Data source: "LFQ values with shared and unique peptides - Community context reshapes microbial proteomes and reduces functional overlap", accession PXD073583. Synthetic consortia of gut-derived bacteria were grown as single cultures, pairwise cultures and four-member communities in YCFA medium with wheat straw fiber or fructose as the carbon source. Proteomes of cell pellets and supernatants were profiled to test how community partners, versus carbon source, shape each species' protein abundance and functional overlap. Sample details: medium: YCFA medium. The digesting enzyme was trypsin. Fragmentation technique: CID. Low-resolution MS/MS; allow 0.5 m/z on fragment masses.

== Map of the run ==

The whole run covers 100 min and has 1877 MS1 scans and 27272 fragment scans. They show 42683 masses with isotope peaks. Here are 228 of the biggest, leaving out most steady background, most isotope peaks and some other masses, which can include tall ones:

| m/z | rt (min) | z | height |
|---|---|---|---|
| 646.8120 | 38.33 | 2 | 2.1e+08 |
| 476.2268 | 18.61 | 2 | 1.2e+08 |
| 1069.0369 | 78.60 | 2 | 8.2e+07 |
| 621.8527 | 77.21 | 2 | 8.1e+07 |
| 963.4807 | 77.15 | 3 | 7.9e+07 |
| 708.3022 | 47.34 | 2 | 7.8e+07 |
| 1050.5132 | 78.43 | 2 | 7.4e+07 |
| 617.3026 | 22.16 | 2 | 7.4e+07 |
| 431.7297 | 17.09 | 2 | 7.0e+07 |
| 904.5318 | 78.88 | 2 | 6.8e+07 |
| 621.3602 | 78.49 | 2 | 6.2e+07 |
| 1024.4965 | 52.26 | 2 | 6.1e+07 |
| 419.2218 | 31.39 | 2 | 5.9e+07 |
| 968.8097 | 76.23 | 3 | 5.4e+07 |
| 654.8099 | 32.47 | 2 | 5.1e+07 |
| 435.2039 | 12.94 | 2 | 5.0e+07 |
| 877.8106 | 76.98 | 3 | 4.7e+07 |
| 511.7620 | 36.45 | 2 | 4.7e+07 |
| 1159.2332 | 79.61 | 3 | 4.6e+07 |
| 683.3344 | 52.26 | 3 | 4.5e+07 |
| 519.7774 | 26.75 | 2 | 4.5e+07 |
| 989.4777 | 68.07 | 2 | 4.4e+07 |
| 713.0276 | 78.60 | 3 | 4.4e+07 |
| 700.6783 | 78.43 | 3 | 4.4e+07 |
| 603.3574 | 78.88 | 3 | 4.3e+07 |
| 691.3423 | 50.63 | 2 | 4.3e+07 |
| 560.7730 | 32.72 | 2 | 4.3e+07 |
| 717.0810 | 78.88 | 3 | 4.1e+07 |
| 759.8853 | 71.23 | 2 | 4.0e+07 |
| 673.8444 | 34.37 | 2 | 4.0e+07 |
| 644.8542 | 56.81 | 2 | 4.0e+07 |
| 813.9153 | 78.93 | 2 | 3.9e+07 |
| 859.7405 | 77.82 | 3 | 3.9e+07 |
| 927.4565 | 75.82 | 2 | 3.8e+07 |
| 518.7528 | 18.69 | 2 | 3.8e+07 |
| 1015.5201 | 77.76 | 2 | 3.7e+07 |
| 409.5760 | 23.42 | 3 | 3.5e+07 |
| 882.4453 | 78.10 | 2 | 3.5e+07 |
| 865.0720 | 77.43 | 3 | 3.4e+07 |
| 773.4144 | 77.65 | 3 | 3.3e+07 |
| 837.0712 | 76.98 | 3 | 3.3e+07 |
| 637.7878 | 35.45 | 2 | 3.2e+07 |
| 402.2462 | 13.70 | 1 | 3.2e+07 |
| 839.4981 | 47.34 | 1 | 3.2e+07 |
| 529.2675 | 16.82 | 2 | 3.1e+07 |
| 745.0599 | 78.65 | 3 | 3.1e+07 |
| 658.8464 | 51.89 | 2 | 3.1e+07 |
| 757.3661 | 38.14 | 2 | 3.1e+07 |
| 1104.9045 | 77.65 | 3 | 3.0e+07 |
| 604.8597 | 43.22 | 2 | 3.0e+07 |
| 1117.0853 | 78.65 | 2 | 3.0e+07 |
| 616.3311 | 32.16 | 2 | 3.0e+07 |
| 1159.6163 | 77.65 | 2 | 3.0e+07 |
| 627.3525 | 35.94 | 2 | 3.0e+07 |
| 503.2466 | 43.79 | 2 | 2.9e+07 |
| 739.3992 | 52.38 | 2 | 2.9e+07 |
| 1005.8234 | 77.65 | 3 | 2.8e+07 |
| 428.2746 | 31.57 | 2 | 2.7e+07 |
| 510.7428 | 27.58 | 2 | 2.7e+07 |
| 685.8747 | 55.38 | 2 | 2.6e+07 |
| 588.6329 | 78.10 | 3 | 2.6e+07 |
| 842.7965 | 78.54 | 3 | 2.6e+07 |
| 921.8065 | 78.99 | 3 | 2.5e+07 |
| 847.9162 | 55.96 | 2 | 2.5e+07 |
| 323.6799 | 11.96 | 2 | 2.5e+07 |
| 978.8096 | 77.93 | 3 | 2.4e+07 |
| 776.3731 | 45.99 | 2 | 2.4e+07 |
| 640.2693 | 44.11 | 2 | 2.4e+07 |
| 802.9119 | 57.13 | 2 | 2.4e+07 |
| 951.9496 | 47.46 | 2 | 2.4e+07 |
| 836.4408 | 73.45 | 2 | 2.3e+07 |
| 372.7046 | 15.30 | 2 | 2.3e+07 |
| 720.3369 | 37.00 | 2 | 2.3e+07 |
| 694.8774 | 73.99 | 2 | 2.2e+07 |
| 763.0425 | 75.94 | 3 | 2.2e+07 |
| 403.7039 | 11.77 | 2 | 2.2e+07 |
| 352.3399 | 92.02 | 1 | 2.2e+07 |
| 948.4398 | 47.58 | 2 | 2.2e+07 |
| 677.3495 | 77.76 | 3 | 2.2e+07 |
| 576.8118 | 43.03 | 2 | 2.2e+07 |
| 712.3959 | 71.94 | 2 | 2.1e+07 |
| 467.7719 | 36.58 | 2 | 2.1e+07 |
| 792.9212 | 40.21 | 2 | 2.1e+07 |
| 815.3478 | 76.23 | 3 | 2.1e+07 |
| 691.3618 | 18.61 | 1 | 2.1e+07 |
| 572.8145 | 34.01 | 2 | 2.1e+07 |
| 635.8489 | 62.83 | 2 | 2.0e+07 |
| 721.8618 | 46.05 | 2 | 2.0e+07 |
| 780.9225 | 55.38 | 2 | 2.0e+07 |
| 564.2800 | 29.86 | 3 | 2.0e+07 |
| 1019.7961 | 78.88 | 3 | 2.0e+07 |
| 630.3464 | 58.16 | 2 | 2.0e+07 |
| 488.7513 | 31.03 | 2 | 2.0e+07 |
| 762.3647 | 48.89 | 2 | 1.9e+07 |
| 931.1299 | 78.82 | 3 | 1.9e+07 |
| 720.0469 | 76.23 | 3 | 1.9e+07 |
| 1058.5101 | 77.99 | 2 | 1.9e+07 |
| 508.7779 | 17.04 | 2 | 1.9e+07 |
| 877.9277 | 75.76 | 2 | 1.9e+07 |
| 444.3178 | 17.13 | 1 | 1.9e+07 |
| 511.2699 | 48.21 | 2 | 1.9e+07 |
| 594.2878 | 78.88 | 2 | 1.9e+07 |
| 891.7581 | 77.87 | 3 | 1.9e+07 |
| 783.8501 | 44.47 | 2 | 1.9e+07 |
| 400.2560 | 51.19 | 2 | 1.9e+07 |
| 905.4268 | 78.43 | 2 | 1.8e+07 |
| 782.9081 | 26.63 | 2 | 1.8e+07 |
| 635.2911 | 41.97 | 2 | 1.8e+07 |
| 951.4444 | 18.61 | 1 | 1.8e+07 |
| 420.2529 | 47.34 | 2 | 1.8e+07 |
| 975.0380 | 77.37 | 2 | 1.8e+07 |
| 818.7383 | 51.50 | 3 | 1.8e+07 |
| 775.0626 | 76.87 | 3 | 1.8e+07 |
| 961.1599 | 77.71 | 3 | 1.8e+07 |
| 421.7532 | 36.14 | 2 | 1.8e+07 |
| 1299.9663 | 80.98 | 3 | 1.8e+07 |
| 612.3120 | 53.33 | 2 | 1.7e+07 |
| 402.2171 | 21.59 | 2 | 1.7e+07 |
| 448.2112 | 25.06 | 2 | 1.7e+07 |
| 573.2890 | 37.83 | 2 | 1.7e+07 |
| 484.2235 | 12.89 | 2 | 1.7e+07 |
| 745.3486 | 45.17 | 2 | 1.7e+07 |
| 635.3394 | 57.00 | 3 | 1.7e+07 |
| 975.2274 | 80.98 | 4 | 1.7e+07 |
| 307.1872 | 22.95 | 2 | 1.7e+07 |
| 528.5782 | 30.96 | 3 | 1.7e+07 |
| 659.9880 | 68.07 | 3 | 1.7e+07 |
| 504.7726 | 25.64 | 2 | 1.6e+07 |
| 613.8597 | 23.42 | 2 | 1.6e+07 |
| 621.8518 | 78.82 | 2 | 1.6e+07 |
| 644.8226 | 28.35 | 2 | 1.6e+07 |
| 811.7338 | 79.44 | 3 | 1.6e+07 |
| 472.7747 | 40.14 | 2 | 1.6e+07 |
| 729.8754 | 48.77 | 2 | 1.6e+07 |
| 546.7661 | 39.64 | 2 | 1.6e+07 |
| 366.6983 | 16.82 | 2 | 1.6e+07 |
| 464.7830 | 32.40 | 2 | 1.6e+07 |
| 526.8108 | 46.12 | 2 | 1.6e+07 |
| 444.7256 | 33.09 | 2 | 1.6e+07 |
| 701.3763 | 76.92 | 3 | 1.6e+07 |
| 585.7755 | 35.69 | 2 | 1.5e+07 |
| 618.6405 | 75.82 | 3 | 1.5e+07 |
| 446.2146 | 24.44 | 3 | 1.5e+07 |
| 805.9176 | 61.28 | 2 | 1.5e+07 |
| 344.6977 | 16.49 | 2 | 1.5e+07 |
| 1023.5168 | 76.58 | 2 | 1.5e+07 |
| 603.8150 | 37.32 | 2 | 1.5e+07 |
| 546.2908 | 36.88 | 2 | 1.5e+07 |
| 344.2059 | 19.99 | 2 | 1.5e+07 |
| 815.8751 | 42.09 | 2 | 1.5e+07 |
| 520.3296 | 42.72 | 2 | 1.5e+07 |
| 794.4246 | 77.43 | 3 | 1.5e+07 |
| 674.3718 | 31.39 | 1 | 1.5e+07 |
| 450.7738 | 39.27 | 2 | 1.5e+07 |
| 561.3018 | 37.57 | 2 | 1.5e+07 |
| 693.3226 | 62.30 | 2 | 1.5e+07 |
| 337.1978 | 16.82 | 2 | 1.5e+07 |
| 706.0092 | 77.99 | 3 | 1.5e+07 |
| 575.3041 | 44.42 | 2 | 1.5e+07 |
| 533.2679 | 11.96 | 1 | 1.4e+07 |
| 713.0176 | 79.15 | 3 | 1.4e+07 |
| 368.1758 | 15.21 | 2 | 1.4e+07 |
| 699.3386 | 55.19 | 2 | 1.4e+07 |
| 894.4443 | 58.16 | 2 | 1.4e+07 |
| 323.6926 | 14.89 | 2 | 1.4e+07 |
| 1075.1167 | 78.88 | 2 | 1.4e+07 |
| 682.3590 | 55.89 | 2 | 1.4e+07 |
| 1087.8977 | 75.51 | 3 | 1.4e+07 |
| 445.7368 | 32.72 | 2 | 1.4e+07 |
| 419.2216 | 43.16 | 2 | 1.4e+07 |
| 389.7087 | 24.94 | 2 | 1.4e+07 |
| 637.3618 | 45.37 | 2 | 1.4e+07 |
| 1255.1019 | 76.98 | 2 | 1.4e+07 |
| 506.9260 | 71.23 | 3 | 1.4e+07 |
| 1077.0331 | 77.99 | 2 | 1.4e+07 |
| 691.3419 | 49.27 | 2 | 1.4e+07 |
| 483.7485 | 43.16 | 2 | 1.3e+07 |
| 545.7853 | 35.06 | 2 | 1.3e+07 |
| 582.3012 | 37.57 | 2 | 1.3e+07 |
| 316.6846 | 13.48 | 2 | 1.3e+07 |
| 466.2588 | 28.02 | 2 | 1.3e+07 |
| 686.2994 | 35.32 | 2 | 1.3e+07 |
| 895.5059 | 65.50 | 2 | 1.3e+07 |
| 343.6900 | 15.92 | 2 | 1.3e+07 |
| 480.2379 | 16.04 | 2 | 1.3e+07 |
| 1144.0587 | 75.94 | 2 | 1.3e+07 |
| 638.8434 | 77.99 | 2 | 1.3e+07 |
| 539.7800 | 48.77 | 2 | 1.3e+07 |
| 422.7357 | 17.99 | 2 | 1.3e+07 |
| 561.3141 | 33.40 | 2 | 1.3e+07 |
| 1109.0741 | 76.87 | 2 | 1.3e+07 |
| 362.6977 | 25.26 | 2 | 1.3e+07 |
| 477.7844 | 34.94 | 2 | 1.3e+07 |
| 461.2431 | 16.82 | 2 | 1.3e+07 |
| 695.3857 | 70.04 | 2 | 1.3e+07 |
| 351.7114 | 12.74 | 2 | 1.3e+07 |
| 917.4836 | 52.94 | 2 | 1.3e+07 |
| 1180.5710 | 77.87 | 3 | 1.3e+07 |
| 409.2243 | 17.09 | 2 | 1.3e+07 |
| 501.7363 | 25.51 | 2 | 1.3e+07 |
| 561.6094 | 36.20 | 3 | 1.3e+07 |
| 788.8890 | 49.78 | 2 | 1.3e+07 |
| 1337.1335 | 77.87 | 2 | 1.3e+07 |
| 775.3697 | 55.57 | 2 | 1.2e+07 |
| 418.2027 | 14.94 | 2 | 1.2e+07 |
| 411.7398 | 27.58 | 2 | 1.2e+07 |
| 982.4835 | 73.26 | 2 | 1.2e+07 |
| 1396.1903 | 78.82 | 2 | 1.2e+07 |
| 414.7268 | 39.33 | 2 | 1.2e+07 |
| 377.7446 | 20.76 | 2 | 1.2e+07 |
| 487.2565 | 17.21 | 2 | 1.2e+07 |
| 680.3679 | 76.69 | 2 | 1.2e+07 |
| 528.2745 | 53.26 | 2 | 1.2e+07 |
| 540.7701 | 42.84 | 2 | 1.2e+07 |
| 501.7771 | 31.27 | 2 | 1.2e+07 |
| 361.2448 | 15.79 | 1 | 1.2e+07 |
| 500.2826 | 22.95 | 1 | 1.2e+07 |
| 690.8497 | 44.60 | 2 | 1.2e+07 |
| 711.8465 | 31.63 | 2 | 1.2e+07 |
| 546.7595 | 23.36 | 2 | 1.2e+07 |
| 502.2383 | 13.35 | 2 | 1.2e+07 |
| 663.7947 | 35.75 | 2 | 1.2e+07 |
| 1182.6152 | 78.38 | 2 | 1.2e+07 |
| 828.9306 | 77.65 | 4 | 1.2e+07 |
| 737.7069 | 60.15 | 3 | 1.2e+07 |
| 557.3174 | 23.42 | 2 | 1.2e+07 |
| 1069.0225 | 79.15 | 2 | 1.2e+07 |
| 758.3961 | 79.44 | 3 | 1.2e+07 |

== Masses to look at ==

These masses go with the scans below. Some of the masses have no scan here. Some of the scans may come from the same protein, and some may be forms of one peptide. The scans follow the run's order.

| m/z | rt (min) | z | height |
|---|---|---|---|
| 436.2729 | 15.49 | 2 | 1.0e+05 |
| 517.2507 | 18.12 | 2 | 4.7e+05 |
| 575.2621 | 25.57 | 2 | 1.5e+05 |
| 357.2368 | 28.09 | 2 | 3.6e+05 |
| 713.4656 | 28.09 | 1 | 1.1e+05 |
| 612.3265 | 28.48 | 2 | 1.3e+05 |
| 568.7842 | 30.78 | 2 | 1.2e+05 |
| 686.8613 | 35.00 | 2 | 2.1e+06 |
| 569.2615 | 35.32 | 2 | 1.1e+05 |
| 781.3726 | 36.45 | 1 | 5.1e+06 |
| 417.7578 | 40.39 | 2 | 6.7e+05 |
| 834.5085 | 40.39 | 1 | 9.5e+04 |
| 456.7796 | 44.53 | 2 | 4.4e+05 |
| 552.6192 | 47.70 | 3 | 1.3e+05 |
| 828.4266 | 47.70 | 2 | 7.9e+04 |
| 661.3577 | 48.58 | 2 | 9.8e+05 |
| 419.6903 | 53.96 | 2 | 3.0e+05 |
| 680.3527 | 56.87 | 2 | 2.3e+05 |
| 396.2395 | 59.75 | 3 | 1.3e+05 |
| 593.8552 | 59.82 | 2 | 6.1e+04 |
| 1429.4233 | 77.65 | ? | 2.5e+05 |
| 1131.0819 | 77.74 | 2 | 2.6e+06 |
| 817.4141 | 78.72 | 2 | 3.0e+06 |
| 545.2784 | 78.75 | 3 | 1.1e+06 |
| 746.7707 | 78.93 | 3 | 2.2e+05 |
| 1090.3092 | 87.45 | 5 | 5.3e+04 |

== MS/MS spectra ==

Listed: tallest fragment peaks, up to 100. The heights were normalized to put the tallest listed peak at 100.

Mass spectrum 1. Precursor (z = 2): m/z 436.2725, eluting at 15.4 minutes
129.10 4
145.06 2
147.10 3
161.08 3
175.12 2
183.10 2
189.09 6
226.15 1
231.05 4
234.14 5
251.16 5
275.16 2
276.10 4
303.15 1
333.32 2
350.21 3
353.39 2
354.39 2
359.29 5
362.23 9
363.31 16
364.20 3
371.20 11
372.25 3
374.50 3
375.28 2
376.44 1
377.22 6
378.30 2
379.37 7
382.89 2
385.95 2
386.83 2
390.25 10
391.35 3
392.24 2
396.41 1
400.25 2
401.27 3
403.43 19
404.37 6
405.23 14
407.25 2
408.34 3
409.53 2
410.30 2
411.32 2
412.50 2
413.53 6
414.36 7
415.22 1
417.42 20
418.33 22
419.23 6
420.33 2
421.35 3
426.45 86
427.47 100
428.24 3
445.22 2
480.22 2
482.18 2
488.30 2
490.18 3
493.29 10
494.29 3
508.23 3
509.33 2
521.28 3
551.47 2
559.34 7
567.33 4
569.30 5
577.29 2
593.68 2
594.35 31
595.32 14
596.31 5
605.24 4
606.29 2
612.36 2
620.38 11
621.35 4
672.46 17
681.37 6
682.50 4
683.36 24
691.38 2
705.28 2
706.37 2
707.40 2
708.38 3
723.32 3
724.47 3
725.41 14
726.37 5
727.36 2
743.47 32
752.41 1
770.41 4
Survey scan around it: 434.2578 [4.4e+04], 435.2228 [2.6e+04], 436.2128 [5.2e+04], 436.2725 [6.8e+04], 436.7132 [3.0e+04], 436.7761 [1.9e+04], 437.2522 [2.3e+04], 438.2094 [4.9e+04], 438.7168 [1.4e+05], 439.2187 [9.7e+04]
Peak identities: 147.10 is y1, 559.34 is y5, 672.46 is y6, 743.47 is y7, 725.41 is b7, 129.10 is y1-H2O, 410.30 is b4-NH3, 594.35 is b6-H2O, 707.40 is b7-H2O, 427.47 is precursor-H2O++
Peptide call: KAINANLK 0.95
Source protein: FAD-dependent protein C-terminal domain-containing protein (SAMN02745229_01472, A0A1M5YGT6, Butyrivibrio fibrisolvens)

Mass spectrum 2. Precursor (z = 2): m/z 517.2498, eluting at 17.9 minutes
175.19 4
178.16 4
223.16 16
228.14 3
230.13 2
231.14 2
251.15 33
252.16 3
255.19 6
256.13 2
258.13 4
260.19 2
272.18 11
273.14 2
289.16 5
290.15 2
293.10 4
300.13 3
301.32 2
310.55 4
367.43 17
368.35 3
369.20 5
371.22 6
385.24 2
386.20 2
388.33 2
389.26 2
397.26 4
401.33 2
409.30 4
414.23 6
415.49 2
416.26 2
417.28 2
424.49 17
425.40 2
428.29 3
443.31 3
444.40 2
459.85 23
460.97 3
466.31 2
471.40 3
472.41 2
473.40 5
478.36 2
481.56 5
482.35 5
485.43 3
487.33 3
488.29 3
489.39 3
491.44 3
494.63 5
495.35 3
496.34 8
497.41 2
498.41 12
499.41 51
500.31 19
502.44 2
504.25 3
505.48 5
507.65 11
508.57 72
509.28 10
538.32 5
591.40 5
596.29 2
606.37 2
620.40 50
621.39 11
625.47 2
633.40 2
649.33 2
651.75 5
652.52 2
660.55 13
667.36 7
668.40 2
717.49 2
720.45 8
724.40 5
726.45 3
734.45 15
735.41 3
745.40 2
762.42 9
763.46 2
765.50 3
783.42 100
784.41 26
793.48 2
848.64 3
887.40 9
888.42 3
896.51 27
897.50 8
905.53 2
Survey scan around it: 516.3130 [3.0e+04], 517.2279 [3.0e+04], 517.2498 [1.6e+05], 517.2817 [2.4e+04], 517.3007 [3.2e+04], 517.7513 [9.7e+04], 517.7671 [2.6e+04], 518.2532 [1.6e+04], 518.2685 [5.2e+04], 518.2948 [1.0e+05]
Peak identities: 367.43 is y3, 496.34 is y4, 726.45 is y6, 783.42 is y7, 896.51 is y8, 251.15 is b2, 409.30 is b4, 538.32 is b5, 667.36 is b6, 724.40 is b7, 887.40 is b8, 223.16 is a2, 508.57 is precursor-H2O++, 368.35 is y3 13C, 497.41 is y4 13C, 668.40 is b6 13C, 784.41 is y7 13C, 888.42 is b8 13C, 897.50 is y8 13C
Peptide call: HLGTEEGYK 0.99
Source protein: FAD-dependent protein C-terminal domain-containing protein (SAMN02745229_01472, A0A1M5YGT6, Butyrivibrio fibrisolvens)

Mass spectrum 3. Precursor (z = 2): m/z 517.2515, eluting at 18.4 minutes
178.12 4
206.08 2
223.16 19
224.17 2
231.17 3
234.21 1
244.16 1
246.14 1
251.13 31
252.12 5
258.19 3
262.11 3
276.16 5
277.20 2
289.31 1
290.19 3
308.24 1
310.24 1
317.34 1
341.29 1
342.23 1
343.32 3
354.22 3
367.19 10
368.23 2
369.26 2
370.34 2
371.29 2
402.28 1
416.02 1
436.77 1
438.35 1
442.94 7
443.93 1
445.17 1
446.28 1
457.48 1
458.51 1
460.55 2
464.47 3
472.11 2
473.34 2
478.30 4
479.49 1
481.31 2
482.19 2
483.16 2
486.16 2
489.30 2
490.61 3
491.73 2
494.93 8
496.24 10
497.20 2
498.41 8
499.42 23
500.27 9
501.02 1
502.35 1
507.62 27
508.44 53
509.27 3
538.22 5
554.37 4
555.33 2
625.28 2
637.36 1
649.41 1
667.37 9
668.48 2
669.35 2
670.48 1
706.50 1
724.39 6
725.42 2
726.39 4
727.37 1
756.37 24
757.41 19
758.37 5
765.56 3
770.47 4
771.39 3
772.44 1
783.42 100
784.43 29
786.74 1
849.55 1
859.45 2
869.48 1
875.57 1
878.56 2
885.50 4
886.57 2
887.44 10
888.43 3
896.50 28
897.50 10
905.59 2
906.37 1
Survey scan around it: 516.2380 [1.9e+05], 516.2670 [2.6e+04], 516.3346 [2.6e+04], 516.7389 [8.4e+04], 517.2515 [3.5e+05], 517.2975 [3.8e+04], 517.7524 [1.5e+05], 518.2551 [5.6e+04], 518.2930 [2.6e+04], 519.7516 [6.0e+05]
Same precursor as scan 2. Recurring here: scan 2's b6, b7, b8, y3, y4, y6, y7 and y8.
Peak identities: 367.19 is y3, 496.24 is y4, 726.39 is y6, 783.42 is y7, 896.50 is y8, 251.13 is b2, 538.22 is b5, 667.37 is b6, 724.39 is b7, 887.44 is b8, 478.30 is y4-H2O, 290.19 is b3-H2O, 223.16 is a2, 508.44 is precursor-H2O++, 368.23 is y3 13C, 479.49 is y4-H2O 13C, 497.20 is y4 13C, 668.48 is b6 13C, 725.42 is b7 13C, 727.37 is y6 13C, 784.43 is y7 13C, 888.43 is b8 13C, 897.50 is y8 13C
Peptide call: HLGTEEGYK 0.99
Source protein: FAD-dependent protein C-terminal domain-containing protein (SAMN02745229_01472, A0A1M5YGT6, Butyrivibrio fibrisolvens)

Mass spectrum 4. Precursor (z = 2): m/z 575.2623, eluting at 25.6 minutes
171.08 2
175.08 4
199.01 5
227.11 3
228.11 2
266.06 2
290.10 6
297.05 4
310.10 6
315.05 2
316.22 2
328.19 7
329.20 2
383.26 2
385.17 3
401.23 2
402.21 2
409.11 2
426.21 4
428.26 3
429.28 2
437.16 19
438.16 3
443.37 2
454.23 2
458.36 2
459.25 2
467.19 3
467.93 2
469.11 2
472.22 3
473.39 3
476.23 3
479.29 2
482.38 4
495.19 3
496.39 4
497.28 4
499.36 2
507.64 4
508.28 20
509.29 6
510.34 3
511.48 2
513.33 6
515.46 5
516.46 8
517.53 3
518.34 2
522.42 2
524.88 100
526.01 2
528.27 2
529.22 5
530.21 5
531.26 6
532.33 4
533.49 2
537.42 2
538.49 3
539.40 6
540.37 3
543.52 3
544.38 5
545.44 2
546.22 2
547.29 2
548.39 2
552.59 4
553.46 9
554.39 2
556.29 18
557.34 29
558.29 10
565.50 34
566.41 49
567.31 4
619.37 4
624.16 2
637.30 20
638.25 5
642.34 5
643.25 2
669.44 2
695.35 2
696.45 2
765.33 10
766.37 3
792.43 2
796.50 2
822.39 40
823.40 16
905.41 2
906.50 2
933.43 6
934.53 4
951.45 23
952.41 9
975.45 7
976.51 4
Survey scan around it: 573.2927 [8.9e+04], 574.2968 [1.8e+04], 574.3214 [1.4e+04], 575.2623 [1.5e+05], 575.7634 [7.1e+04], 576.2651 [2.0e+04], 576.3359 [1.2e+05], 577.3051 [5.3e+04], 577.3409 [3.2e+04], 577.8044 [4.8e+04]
Peak identities: 175.08 is y1, 290.10 is y2, 437.16 is y3, 508.28 is y4, 637.30 is y5, 765.33 is y6, 822.39 is y7, 951.45 is y8, 524.88 is y9++, 328.19 is b3, 385.17 is b4, 513.33 is b5, 642.34 is b6, 975.45 is b9, 619.37 is y5-H2O, 933.43 is y8-H2O, 495.19 is b5-H2O, 695.35 is b7-H2O, 171.08 is a2, 566.41 is precursor-H2O++, 438.16 is y3 13C, 509.29 is y4 13C, 638.25 is y5 13C, 643.25 is b6 13C, 766.37 is y6 13C, 823.40 is y7 13C, 934.53 is y8-H2O 13C, 952.41 is y8 13C, 976.51 is b9 13C
Peptide call: TPEGQEAFDR 0.99
Source protein: Galactose-1-phosphate uridylyltransferase (galT, A0A1M5UZN6, Butyrivibrio fibrisolvens)

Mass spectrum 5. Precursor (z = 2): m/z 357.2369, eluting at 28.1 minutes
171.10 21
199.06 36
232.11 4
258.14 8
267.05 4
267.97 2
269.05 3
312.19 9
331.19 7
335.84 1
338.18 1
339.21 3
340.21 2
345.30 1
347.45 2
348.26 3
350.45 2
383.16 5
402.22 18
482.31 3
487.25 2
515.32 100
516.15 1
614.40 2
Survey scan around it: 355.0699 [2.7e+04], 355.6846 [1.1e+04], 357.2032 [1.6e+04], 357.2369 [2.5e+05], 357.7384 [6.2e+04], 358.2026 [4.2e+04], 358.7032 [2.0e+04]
Peak identities: 232.11 is y2, 331.19 is y3, 402.22 is y4, 515.32 is y5, 258.14 is y5++, 199.06 is b2, 312.19 is b3, 383.16 is b4, 482.31 is b5, 171.10 is a2, 348.26 is precursor-H2O++, 516.15 is y5 13C
Peptide call: VVIAVGR 0.99
Source protein: FAD-dependent protein C-terminal domain-containing protein (SAMN02745229_01472, A0A1M5YGT6, Butyrivibrio fibrisolvens)

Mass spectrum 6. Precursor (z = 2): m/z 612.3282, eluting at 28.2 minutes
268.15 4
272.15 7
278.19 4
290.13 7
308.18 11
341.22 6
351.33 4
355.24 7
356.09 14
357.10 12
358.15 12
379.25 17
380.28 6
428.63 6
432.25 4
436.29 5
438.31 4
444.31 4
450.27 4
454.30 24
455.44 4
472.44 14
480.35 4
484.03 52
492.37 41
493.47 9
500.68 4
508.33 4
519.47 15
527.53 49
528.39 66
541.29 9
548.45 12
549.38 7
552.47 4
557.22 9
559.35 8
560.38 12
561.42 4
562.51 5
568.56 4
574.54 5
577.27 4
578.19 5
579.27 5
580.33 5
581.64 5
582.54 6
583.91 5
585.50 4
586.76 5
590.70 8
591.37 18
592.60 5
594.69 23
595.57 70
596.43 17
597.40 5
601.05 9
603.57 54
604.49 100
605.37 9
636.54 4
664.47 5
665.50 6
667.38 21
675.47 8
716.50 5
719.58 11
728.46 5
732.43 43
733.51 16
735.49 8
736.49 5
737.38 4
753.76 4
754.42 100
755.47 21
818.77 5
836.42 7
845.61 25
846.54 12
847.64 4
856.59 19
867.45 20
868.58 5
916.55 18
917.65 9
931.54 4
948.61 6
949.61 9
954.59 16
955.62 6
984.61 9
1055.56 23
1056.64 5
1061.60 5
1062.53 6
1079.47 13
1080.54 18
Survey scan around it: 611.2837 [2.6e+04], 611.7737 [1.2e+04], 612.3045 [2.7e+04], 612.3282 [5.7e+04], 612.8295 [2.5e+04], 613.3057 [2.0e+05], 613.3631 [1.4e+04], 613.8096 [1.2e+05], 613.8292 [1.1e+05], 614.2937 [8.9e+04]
Peak identities: 432.25 is y4, 560.38 is y6, 675.47 is y7, 732.43 is y8, 845.61 is y9, 916.55 is y10, 527.53 is y11++, 308.18 is b3, 379.25 is b4, 492.37 is b5, 549.38 is b6, 664.47 is b7, 948.61 is b11, 290.13 is b3-H2O, 351.33 is a4, 603.57 is precursor-H2O++, 380.28 is b4 13C, 493.47 is b5 13C, 561.42 is y6 13C, 733.51 is y8 13C, 846.54 is y9 13C, 917.65 is y10 13C
Peptide call: GLHAIGDGAGVTR 0.99
Source protein: FAD-dependent protein C-terminal domain-containing protein (SAMN02745229_01472, A0A1M5YGT6, Butyrivibrio fibrisolvens)

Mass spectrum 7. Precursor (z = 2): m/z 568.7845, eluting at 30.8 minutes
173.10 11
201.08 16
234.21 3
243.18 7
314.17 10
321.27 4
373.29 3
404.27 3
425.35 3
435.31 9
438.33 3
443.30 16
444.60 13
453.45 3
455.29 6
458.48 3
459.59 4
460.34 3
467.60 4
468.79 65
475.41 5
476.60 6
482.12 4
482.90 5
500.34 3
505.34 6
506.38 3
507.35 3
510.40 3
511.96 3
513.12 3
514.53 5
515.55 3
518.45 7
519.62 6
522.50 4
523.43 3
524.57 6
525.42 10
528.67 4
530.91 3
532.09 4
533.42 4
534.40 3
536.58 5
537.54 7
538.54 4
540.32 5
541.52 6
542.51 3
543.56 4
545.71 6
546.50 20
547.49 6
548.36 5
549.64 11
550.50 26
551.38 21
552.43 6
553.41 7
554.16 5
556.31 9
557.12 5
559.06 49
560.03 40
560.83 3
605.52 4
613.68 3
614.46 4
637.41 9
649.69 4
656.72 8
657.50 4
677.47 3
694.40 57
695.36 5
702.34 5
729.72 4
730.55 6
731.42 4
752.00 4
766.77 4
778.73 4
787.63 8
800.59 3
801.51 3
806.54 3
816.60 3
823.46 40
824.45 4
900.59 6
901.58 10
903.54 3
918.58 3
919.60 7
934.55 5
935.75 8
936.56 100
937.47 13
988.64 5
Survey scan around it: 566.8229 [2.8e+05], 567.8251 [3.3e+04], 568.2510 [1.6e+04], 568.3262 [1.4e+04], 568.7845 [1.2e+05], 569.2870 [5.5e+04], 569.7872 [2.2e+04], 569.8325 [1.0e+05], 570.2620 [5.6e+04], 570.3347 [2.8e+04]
Peak identities: 234.21 is y2, 321.27 is y3, 435.31 is y4, 637.41 is y6, 694.40 is y7, 823.46 is y8, 936.56 is y9, 468.79 is y9++, 201.08 is b2, 314.17 is b3, 443.30 is b4, 500.34 is b5, 702.34 is b7, 903.54 is b9, 425.35 is b4-H2O, 553.41 is b6-H2O, 173.10 is a2, 695.36 is y7 13C, 824.45 is y8 13C, 937.47 is y9 13C
Peptide call: TVLEGAMNSSK 0.99
Source protein: Small conductance mechanosensitive channel (SAMN02745229_00032, A0A1M5PLX3, Butyrivibrio fibrisolvens)

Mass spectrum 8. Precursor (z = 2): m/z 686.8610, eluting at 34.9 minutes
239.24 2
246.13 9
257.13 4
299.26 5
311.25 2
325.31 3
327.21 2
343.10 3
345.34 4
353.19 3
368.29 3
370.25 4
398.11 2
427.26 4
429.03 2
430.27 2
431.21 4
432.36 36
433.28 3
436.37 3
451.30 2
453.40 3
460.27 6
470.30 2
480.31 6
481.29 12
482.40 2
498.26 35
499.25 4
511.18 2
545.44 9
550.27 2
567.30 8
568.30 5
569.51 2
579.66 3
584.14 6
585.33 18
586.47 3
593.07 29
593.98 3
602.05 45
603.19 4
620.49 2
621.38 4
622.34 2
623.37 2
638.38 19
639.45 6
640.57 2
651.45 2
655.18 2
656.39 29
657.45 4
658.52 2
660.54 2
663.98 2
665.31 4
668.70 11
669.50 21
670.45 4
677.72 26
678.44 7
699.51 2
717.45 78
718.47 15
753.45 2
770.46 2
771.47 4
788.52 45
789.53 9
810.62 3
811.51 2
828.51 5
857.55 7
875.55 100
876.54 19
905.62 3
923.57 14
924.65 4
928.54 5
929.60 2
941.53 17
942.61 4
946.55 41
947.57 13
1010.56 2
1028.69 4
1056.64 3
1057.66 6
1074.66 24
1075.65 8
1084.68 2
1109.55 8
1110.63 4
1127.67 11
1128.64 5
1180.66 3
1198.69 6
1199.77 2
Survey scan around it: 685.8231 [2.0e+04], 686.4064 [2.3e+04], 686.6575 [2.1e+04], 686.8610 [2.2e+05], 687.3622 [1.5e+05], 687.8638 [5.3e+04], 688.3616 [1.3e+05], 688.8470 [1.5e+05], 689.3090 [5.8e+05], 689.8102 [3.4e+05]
Peak identities: 246.13 is y2, 345.34 is y3, 432.36 is y4, 545.44 is y5, 717.45 is y7, 788.52 is y8, 875.55 is y9, 946.55 is y10, 1074.66 is y11, 602.05 is y12++, 299.26 is b3, 427.26 is b4, 498.26 is b5, 585.33 is b6, 656.39 is b7, 828.51 is b9, 941.53 is b10, 1028.69 is b11, 1127.67 is b12, 1198.69 is b13, 699.51 is y7-H2O, 770.46 is y8-H2O, 857.55 is y9-H2O, 928.54 is y10-H2O, 1056.64 is y11-H2O, 1057.66 is y11-NH3, 593.07 is y12-H2O++, 480.31 is b5-H2O, 481.29 is b5-NH3, 567.30 is b6-H2O, 638.38 is b7-H2O, 753.45 is b8-H2O, 923.57 is b10-H2O, 1010.56 is b11-H2O, 1109.55 is b12-H2O, 1180.66 is b13-H2O, 677.72 is precursor-H2O++, 433.28 is y4 13C, 482.40 is b5-NH3 13C, 499.25 is b5 13C, 586.47 is b6 13C, 657.45 is b7 13C, 718.47 is y7 13C, 789.53 is y8 13C, 876.54 is y9 13C, 924.65 is b10-H2O 13C, 942.61 is b10 13C, 947.57 is y10 13C, 1075.65 is y11 13C, 1128.64 is b12 13C, 1199.77 is b13 13C
Peptide call: GLQQASAN[Deamidated]GISVAR 0.95
Source protein: FAD-dependent protein C-terminal domain-containing protein (SAMN02745229_01472, A0A1M5YGT6, Butyrivibrio fibrisolvens)

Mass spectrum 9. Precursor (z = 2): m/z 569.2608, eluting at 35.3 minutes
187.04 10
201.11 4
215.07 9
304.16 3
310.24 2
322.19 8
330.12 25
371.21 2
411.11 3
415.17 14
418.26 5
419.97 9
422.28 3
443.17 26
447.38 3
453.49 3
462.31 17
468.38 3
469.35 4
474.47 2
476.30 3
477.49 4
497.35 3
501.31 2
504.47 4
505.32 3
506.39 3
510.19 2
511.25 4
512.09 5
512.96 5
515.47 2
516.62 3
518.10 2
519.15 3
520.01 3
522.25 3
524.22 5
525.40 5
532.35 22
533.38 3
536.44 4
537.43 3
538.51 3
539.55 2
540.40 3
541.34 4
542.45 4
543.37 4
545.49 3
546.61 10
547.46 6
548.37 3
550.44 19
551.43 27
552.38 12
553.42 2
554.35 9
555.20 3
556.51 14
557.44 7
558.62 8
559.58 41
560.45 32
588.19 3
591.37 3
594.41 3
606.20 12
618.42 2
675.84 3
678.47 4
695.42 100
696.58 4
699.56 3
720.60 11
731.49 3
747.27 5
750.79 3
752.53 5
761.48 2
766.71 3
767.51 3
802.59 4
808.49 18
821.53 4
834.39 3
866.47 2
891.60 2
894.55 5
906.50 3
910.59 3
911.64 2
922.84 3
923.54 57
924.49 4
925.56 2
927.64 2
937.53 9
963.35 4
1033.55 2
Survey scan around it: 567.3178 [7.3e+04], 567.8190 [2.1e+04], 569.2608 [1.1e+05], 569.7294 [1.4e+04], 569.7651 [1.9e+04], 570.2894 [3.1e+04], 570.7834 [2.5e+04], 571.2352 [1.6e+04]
Peak identities: 304.16 is y2, 418.26 is y3, 532.35 is y4, 695.42 is y5, 808.49 is y6, 923.54 is y7, 462.31 is y7++, 215.07 is b2, 330.12 is b3, 443.17 is b4, 606.20 is b5, 720.60 is b6, 834.39 is b7, 963.35 is b8, 906.50 is y7-NH3, 187.04 is a2, 533.38 is y4 13C, 696.58 is y5 13C, 924.49 is y7 13C
Peptide call: DVDIYNNER 0.99
Source protein: CDP-glycerol glycerophosphotransferase (SAMN02745229_03540, A0A1M6DJ28, Butyrivibrio fibrisolvens)

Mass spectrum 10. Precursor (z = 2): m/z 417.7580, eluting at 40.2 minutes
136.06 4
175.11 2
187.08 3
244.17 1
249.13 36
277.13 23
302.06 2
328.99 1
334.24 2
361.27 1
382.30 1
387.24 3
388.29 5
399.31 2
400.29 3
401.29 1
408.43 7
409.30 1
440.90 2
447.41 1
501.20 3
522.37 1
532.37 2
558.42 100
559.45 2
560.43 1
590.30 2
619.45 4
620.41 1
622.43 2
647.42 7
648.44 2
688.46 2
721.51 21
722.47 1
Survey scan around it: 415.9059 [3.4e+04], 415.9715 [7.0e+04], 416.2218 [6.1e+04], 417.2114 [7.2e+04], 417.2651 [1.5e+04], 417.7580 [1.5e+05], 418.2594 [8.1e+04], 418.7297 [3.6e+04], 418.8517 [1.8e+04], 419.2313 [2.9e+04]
Peak identities: 388.29 is y3, 558.42 is y5, 721.51 is y6, 277.13 is b2, 688.46 is b6, 249.13 is a2, 136.06 is Y immonium, 559.45 is y5 13C, 722.47 is y6 13C
Peptide call: IYGLLQK 0.90
Source protein: FAD-dependent protein C-terminal domain-containing protein (SAMN02745229_01472, A0A1M5YGT6, Butyrivibrio fibrisolvens)

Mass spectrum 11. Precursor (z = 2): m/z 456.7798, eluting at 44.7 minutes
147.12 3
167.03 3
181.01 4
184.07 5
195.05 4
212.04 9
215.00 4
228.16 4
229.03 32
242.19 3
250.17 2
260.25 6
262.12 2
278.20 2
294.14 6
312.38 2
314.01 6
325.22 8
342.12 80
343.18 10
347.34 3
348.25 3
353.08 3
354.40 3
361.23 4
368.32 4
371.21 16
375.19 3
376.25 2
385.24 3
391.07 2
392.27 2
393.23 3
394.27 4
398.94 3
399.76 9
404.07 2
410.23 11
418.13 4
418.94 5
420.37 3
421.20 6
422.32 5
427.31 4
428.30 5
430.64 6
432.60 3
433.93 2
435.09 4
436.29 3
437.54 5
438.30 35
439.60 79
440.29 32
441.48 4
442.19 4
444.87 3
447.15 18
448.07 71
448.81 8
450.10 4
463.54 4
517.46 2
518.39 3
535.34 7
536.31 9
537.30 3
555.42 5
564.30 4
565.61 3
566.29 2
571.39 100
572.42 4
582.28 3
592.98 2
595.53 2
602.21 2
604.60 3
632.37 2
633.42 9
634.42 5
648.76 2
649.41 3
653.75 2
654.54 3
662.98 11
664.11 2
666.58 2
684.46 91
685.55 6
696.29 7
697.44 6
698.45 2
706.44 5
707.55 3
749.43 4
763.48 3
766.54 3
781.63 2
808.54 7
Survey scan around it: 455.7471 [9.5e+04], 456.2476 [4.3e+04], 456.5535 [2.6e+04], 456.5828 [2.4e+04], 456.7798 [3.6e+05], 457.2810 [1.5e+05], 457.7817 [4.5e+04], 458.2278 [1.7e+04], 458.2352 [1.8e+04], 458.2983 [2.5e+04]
Peak identities: 147.12 is y1, 260.25 is y2, 361.23 is y3, 571.39 is y5, 684.46 is y6, 399.76 is y7++, 229.03 is b2, 342.12 is b3, 766.54 is b7, 212.04 is b2-NH3, 325.22 is b3-NH3, 749.43 is b7-NH3, 448.07 is precursor-H2O++, 572.42 is y5 13C, 685.55 is y6 13C
Peptide call: NNLIPTLK 0.85 or something else 0.15
Source protein: FAD-dependent protein C-terminal domain-containing protein (SAMN02745229_01472, A0A1M5YGT6, Butyrivibrio fibrisolvens)

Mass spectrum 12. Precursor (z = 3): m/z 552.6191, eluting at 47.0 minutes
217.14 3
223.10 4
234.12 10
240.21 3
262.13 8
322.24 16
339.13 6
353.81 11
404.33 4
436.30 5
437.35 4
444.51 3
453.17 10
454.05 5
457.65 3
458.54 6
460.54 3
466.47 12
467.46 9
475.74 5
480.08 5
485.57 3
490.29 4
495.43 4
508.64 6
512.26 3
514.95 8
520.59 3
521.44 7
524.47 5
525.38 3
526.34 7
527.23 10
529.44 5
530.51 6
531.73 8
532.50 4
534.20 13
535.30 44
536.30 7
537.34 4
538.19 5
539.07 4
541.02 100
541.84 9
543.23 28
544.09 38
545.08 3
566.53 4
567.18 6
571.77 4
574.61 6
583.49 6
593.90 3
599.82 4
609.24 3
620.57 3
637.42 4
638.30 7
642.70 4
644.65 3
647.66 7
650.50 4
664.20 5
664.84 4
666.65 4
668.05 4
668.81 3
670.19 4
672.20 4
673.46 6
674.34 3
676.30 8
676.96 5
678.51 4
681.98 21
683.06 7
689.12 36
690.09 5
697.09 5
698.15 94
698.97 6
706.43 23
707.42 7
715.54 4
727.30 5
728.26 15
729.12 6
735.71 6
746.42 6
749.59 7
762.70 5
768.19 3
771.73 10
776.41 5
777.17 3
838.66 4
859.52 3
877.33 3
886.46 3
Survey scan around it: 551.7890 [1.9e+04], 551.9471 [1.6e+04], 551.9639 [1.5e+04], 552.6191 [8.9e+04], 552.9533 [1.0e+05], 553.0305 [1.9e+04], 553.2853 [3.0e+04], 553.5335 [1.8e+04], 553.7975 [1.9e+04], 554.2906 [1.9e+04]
Peak identities: 609.24 is y5, 706.43 is y6, 353.81 is y6++, 698.15 is y12++, 771.73 is y13++, 262.13 is b2, 234.12 is a2, 707.42 is y6 13C
Peptide call: NFTKPFNTPIEYGK 0.95
Source protein: FAD-dependent protein C-terminal domain-containing protein (SAMN02745229_01472, A0A1M5YGT6, Butyrivibrio fibrisolvens)

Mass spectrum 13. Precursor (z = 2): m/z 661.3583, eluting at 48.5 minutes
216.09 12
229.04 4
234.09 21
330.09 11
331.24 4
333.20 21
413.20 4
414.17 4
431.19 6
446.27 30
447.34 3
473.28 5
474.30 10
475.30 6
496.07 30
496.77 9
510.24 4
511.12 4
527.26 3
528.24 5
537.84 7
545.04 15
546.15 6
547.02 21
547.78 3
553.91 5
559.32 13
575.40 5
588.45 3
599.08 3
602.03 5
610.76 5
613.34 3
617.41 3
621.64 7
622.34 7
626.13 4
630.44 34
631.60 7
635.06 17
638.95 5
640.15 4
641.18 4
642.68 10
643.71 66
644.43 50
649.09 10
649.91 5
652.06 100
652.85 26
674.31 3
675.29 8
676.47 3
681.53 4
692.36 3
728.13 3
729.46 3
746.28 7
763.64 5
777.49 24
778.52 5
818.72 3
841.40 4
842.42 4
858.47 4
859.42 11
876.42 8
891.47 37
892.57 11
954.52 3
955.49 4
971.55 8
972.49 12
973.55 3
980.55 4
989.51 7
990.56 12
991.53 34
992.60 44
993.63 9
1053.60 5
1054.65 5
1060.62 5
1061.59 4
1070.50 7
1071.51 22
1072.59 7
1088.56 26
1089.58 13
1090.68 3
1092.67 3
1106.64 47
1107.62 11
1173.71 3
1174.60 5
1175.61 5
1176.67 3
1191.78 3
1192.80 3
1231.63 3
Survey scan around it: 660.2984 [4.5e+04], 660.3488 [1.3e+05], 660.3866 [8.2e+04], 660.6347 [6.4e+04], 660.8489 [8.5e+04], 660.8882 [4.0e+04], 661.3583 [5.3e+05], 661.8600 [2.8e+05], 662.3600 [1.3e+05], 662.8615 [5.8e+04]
Peak identities: 234.09 is y2, 333.20 is y3, 446.27 is y4, 559.32 is y5, 630.44 is y6, 777.49 is y7, 891.47 is y8, 992.60 is y9, 496.77 is y9++, 1106.64 is y10, 216.09 is b2, 330.09 is b3, 431.19 is b4, 692.36 is b6, 876.42 is b8, 989.51 is b9, 1088.56 is b10, 1175.61 is b11, 613.34 is y6-NH3, 413.20 is b4-H2O, 527.26 is b5-H2O, 528.24 is b5-NH3, 674.31 is b6-H2O, 675.29 is b6-NH3, 746.28 is b7-NH3, 858.47 is b8-H2O, 859.42 is b8-NH3, 971.55 is b9-H2O, 972.49 is b9-NH3, 1070.50 is b10-H2O, 1071.51 is b10-NH3, 545.04 is y10-H2O++ or b5, 652.06 is precursor-H2O++, 447.34 is y4 13C, 631.60 is y6 13C, 676.47 is b6-NH3 13C, 778.52 is y7 13C, 892.57 is y8 13C, 973.55 is b9-NH3 13C, 993.63 is y9 13C, 1072.59 is b10-NH3 13C, 1107.62 is y10 13C, 1176.67 is b11 13C
Peptide call: TNNTNFALLVSK 0.90 or TNNTNFAILVSK 0.05
Source protein: FAD-dependent protein C-terminal domain-containing protein (SAMN02745229_01472, A0A1M5YGT6, Butyrivibrio fibrisolvens)

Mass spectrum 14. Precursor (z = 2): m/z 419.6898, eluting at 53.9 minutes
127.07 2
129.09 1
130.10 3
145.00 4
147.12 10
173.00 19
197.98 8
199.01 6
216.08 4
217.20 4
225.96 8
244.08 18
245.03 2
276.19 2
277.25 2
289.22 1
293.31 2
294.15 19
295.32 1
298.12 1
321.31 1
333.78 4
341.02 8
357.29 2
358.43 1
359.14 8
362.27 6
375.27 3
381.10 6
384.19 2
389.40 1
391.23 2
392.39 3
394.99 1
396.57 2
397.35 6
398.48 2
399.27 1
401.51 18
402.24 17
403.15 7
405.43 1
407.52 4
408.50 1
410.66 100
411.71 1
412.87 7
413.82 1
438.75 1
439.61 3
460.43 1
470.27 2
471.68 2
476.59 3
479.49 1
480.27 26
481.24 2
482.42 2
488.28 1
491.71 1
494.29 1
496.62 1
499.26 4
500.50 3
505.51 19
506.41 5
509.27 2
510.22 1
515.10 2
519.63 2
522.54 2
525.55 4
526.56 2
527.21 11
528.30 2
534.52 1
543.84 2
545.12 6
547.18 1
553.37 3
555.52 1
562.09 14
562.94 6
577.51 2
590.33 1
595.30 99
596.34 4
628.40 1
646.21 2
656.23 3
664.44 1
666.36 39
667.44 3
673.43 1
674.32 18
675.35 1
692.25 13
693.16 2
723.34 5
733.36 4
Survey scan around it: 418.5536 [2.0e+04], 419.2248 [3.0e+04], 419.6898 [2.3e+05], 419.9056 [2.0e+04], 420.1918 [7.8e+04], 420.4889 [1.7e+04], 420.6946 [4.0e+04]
Peak identities: 147.12 is y1, 294.15 is y2, 480.27 is y3, 595.30 is y4, 666.36 is y5, 723.34 is y6, 173.00 is b2, 244.08 is b3, 359.14 is b4, 545.12 is b5, 692.25 is b6, 130.10 is y1-NH3, 341.02 is b4-H2O, 527.21 is b5-H2O, 674.32 is b6-H2O, 145.00 is a2, 216.08 is a3, 410.66 is precursor-H2O++, 481.24 is y3 13C, 528.30 is b5-H2O 13C, 596.34 is y4 13C, 667.44 is y5 13C, 675.35 is b6-H2O 13C, 693.16 is b6 13C
Peptide call: DGADWFK 0.99
Source protein: FAD-dependent protein C-terminal domain-containing protein (SAMN02745229_01472, A0A1M5YGT6, Butyrivibrio fibrisolvens)

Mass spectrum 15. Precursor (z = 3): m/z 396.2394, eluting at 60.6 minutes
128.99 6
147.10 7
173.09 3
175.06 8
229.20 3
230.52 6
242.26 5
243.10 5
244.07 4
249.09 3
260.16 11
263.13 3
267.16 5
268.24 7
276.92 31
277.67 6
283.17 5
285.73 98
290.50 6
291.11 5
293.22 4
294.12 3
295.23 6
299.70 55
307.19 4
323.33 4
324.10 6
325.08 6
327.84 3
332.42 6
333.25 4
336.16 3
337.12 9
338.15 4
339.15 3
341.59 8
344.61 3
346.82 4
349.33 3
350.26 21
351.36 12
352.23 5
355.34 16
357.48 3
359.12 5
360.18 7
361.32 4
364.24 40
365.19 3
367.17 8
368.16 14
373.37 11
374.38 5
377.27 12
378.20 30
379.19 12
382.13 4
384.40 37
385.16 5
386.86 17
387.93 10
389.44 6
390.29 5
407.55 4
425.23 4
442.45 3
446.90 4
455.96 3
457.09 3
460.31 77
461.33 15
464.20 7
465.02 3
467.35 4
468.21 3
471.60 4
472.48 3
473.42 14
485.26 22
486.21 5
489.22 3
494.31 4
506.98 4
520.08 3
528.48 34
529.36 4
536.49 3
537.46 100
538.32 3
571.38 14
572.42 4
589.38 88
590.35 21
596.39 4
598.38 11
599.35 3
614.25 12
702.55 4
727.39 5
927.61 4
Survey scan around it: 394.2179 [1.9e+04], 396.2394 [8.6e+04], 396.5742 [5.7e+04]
Peak identities: 147.10 is y1, 260.16 is y2, 373.37 is y3, 589.38 is y5, 702.55 is y6, 537.46 is y9++, 485.26 is b4, 598.38 is b5, 299.70 is b5++, 927.61 is b8, 355.34 is y3-H2O, 571.38 is y5-H2O, 528.48 is y9-H2O++, 486.21 is b4 13C, 572.42 is y5-H2O 13C, 590.35 is y5 13C, 599.35 is b5 13C
Peptide call: LNEKIDTLIK 0.85 or something else 0.15
Source protein: Dynamin family protein (C7J97_10770, A0A367G1E7, Faecalibacterium prausnitzii)

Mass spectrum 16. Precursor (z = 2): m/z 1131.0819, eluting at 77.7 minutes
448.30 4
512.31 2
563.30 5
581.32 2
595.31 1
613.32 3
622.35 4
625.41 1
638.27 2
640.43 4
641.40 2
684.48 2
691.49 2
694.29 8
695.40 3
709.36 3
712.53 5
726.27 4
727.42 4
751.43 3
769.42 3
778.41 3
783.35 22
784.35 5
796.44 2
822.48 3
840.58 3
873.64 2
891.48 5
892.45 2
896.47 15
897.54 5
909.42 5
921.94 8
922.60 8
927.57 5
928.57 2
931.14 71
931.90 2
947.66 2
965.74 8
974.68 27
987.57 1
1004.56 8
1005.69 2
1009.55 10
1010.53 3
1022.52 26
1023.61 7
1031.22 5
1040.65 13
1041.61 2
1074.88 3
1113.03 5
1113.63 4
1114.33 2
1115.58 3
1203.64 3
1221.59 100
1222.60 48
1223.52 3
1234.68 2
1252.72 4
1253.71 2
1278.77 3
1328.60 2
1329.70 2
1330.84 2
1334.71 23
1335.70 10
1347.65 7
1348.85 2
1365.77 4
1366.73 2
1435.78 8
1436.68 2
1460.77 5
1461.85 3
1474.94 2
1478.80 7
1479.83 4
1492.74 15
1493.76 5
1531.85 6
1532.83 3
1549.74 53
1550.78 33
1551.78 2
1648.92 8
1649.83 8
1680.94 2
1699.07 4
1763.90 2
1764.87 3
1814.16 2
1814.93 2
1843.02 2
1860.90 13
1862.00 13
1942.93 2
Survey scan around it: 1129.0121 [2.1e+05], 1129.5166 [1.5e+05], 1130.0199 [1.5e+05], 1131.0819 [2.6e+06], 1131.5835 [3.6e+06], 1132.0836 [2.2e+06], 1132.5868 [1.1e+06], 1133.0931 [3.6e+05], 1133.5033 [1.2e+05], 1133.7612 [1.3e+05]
Peak identities: 448.30 is y4, 563.30 is y5, 726.27 is y6, 783.35 is y7, 896.47 is y8, 1009.55 is y9, 1221.59 is y11, 1334.71 is y12, 1435.78 is y13, 1492.74 is y14, 1549.74 is y15, 1648.92 is y16, 1763.90 is y17, 1860.90 is y18, 931.14 is y18++, 974.68 is y19++, 1031.22 is y20++, 613.32 is b6, 712.53 is b7, 769.42 is b8, 927.57 is b10, 1040.65 is b11, 1252.72 is b13, 1365.77 is b14, 1478.80 is b15, 1942.93 is b19, 1203.64 is y11-H2O, 1531.85 is y15-H2O, 1843.02 is y18-H2O, 921.94 is y18-H2O++, 595.31 is b6-H2O, 694.29 is b7-H2O, 751.43 is b8-H2O, 909.42 is b10-H2O, 1022.52 is b11-H2O, 1234.68 is b13-H2O, 1347.65 is b14-H2O, 1460.77 is b15-H2O, 1680.94 is b17-H2O, 784.35 is y7 13C, 897.54 is y8 13C, 928.57 is b10 13C, 1010.53 is y9 13C, 1023.61 is b11-H2O 13C, 1041.61 is b11 13C, 1222.60 is y11 13C, 1253.71 is b13 13C, 1335.70 is y12 13C, 1366.73 is b14 13C, 1436.68 is y13 13C, 1461.85 is b15-H2O 13C, 1479.83 is b15 13C, 1493.76 is y14 13C, 1550.78 is y15 13C, 1649.83 is y16 13C, 1764.87 is y17 13C, 1862.00 is y18 13C
Peptide call: LSLSPDVGGTLPDILGYDEATK 0.99
Source protein: FAD-dependent protein C-terminal domain-containing protein (SAMN02745229_01472, A0A1M5YGT6, Butyrivibrio fibrisolvens)

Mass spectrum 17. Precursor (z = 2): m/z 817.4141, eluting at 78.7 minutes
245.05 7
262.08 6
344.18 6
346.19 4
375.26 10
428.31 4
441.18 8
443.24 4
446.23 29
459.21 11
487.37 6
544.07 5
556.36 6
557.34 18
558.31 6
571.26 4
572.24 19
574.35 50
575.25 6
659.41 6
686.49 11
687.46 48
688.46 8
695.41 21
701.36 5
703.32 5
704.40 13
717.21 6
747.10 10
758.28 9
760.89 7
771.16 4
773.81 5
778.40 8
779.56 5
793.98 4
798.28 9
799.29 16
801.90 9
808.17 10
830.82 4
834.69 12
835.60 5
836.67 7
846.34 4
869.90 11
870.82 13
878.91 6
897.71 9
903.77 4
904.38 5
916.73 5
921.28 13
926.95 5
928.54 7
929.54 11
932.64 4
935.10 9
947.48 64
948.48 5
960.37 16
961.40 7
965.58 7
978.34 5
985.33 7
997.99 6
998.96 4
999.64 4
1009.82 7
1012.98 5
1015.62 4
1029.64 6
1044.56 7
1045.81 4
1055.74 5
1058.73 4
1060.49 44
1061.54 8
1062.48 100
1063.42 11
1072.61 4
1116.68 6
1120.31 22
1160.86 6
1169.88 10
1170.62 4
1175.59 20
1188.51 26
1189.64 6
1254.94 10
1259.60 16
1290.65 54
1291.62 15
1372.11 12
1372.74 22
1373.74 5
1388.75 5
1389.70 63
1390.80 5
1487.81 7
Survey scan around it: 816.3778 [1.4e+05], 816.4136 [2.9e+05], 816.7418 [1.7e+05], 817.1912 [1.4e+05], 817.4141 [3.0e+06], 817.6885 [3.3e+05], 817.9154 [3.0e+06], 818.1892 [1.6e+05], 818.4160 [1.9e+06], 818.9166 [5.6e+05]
Peak identities: 262.08 is y2, 375.26 is y3, 446.23 is y4, 574.35 is y5, 687.46 is y6, 947.48 is y8, 1062.48 is y9, 1175.59 is y10, 1290.65 is y11, 1389.70 is y12, 695.41 is y12++, 760.89 is y13++, 344.18 is b3, 459.21 is b4, 572.24 is b5, 1060.49 is b9, 1188.51 is b10, 1259.60 is b11, 1372.74 is b12, 1487.81 is b13, 428.31 is y4-H2O, 556.36 is y5-H2O, 557.34 is y5-NH3, 1044.56 is y9-H2O, 686.49 is y12-H2O++, 441.18 is b4-H2O, 798.28 is b7-H2O, 1170.62 is b10-H2O, 659.41 is a6, 929.54 is y8-H2O or b8-H2O, 558.31 is y5-NH3 13C, 575.25 is y5 13C, 688.46 is y6 13C, 948.48 is y8 13C, 1061.54 is b9 13C, 1063.42 is y9 13C, 1189.64 is b10 13C, 1291.62 is y11 13C, 1373.74 is b12 13C, 1390.80 is y12 13C
Peptide call: IMVDLDEMIQALDK 0.99
Source protein: FAD-dependent protein C-terminal domain-containing protein (SAMN02745229_01472, A0A1M5YGT6, Butyrivibrio fibrisolvens)

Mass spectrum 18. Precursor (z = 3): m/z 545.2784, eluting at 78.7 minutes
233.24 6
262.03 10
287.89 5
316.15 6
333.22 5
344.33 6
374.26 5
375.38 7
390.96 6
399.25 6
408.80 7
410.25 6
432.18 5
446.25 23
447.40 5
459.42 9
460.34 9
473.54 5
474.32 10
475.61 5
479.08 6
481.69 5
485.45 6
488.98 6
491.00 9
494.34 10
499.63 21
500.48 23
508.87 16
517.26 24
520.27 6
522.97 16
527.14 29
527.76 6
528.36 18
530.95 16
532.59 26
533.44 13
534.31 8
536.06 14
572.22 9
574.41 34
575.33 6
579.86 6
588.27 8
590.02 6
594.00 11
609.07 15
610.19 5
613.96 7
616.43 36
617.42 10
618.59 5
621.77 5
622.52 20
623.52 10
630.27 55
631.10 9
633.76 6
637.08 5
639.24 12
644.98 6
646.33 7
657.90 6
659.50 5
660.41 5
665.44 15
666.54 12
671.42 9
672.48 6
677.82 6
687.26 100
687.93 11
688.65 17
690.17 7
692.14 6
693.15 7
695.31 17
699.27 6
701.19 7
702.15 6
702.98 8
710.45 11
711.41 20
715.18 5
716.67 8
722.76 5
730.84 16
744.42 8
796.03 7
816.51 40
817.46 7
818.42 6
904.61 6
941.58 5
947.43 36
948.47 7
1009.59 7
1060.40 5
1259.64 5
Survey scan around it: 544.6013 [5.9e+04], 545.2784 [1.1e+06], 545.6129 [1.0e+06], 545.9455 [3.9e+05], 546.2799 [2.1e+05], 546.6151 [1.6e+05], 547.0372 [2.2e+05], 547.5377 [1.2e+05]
The same neutral mass as scan 17, in a different charge state and at about the same time. The peaks in common include scan 17's b4, b5, b9, b11, y2, y4, y5 and y12++.
Peak identities: 262.03 is y2, 446.25 is y4, 574.41 is y5, 588.27 is y10++, 695.31 is y12++, 459.42 is b4, 572.22 is b5, 816.51 is b7, 1060.40 is b9, 530.95 is b9++, 1259.64 is b11, 630.27 is b11++, 744.42 is b13++, 316.15 is a3, 474.32 is y8++ or b8++, 687.26 is y6 or b6, 947.43 is y8 or b8, 447.40 is y4 13C, 575.33 is y5 13C, 817.46 is b7 13C
Peptide call: IMVDLDEMIQALDK 0.99
Source protein: FAD-dependent protein C-terminal domain-containing protein (SAMN02745229_01472, A0A1M5YGT6, Butyrivibrio fibrisolvens)

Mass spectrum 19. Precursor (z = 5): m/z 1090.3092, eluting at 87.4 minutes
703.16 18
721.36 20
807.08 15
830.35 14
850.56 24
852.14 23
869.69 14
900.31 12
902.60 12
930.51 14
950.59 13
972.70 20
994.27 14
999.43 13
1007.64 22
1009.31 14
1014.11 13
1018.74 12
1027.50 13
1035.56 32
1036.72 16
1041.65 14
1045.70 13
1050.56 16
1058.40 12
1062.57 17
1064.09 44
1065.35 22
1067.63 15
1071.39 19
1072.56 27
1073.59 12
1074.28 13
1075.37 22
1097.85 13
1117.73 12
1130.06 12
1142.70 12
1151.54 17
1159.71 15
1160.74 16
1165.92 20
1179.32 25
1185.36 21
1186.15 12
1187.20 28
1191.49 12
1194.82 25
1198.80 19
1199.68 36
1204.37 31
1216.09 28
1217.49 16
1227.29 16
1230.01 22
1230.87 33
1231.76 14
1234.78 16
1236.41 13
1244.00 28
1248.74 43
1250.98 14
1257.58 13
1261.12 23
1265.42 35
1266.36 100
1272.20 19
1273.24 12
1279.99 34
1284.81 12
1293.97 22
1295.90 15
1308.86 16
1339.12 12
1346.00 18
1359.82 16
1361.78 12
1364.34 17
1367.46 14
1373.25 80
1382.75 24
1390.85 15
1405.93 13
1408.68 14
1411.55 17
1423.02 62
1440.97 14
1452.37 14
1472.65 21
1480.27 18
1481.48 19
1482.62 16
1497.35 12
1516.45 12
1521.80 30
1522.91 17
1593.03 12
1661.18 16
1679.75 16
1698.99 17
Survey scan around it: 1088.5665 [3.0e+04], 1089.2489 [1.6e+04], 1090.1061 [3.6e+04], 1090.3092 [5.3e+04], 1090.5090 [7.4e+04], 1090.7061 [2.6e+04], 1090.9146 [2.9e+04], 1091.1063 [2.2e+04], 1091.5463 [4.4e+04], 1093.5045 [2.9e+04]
Peak identities: none
Peptide call: no confident match

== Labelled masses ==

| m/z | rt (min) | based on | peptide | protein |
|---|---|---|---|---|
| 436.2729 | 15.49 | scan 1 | KAINANLK | FAD-dependent protein C-terminal domain-containing protein (A0A1M5YGT6) |
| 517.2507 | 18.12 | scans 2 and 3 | HLGTEEGYK | FAD-dependent protein C-terminal domain-containing protein (A0A1M5YGT6) |
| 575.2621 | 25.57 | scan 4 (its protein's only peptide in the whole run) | TPEGQEAFDR | galT (rests on one peptide) |
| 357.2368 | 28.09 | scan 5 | VVIAVGR | FAD-dependent protein C-terminal domain-containing protein (A0A1M5YGT6) |
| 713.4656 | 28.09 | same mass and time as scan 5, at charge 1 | VVIAVGR | FAD-dependent protein C-terminal domain-containing protein (A0A1M5YGT6) |
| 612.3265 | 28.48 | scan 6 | GLHAIGDGAGVTR | FAD-dependent protein C-terminal domain-containing protein (A0A1M5YGT6) |
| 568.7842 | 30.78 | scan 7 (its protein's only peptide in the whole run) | TVLEGAMNSSK | Small conductance mechanosensitive channel (A0A1M5PLX3) (rests on one peptide) |
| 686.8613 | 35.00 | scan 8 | GLQQASAN[Deamidated]GISVAR | FAD-dependent protein C-terminal domain-containing protein (A0A1M5YGT6) |
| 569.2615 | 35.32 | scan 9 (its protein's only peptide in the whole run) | DVDIYNNER | CDP-glycerol glycerophosphotransferase (A0A1M6DJ28) (rests on one peptide) |
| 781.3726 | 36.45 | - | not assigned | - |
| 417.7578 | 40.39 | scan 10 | IYGLLQK | FAD-dependent protein C-terminal domain-containing protein (A0A1M5YGT6) |
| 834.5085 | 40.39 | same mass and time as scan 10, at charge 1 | IYGLLQK | FAD-dependent protein C-terminal domain-containing protein (A0A1M5YGT6) |
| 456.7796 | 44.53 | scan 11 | NNLIPTLK | FAD-dependent protein C-terminal domain-containing protein (A0A1M5YGT6) |
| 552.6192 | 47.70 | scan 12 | NFTKPFNTPIEYGK | FAD-dependent protein C-terminal domain-containing protein (A0A1M5YGT6) |
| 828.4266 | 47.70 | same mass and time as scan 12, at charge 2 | NFTKPFNTPIEYGK | FAD-dependent protein C-terminal domain-containing protein (A0A1M5YGT6) |
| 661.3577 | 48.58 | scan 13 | TNNTNFALLVSK | FAD-dependent protein C-terminal domain-containing protein (A0A1M5YGT6) |
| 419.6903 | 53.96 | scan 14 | DGADWFK | FAD-dependent protein C-terminal domain-containing protein (A0A1M5YGT6) |
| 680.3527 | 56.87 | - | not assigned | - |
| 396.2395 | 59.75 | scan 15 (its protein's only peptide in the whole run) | LNEKIDTLIK | Dynamin family protein (A0A367G1E7) (rests on one peptide) |
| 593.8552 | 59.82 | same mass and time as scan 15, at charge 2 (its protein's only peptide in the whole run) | LNEKIDTLIK | Dynamin family protein (A0A367G1E7) (rests on one peptide) |
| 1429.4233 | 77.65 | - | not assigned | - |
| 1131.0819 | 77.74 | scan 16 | LSLSPDVGGTLPDILGYDEATK | FAD-dependent protein C-terminal domain-containing protein (A0A1M5YGT6) |
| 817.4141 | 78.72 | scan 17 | IMVDLDEMIQALDK | FAD-dependent protein C-terminal domain-containing protein (A0A1M5YGT6) |
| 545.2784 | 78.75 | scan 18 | IMVDLDEMIQALDK | FAD-dependent protein C-terminal domain-containing protein (A0A1M5YGT6) |
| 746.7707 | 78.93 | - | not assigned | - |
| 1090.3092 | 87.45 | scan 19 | not assigned | - |

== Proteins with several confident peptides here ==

- Scans 1, 2, 3, 5, 6, 8, 10, 11, 12, 13, 14, 16, 17 and 18: 12 peptides of FAD-dependent protein C-terminal domain-containing protein (SAMN02745229_01472, A0A1M5YGT6, Butyrivibrio fibrisolvens). These scans cover residues 101-122, 155-162, 170-185, 226-239, 325-350, 386-393, 408-421 and 457-483 of its 492 residues.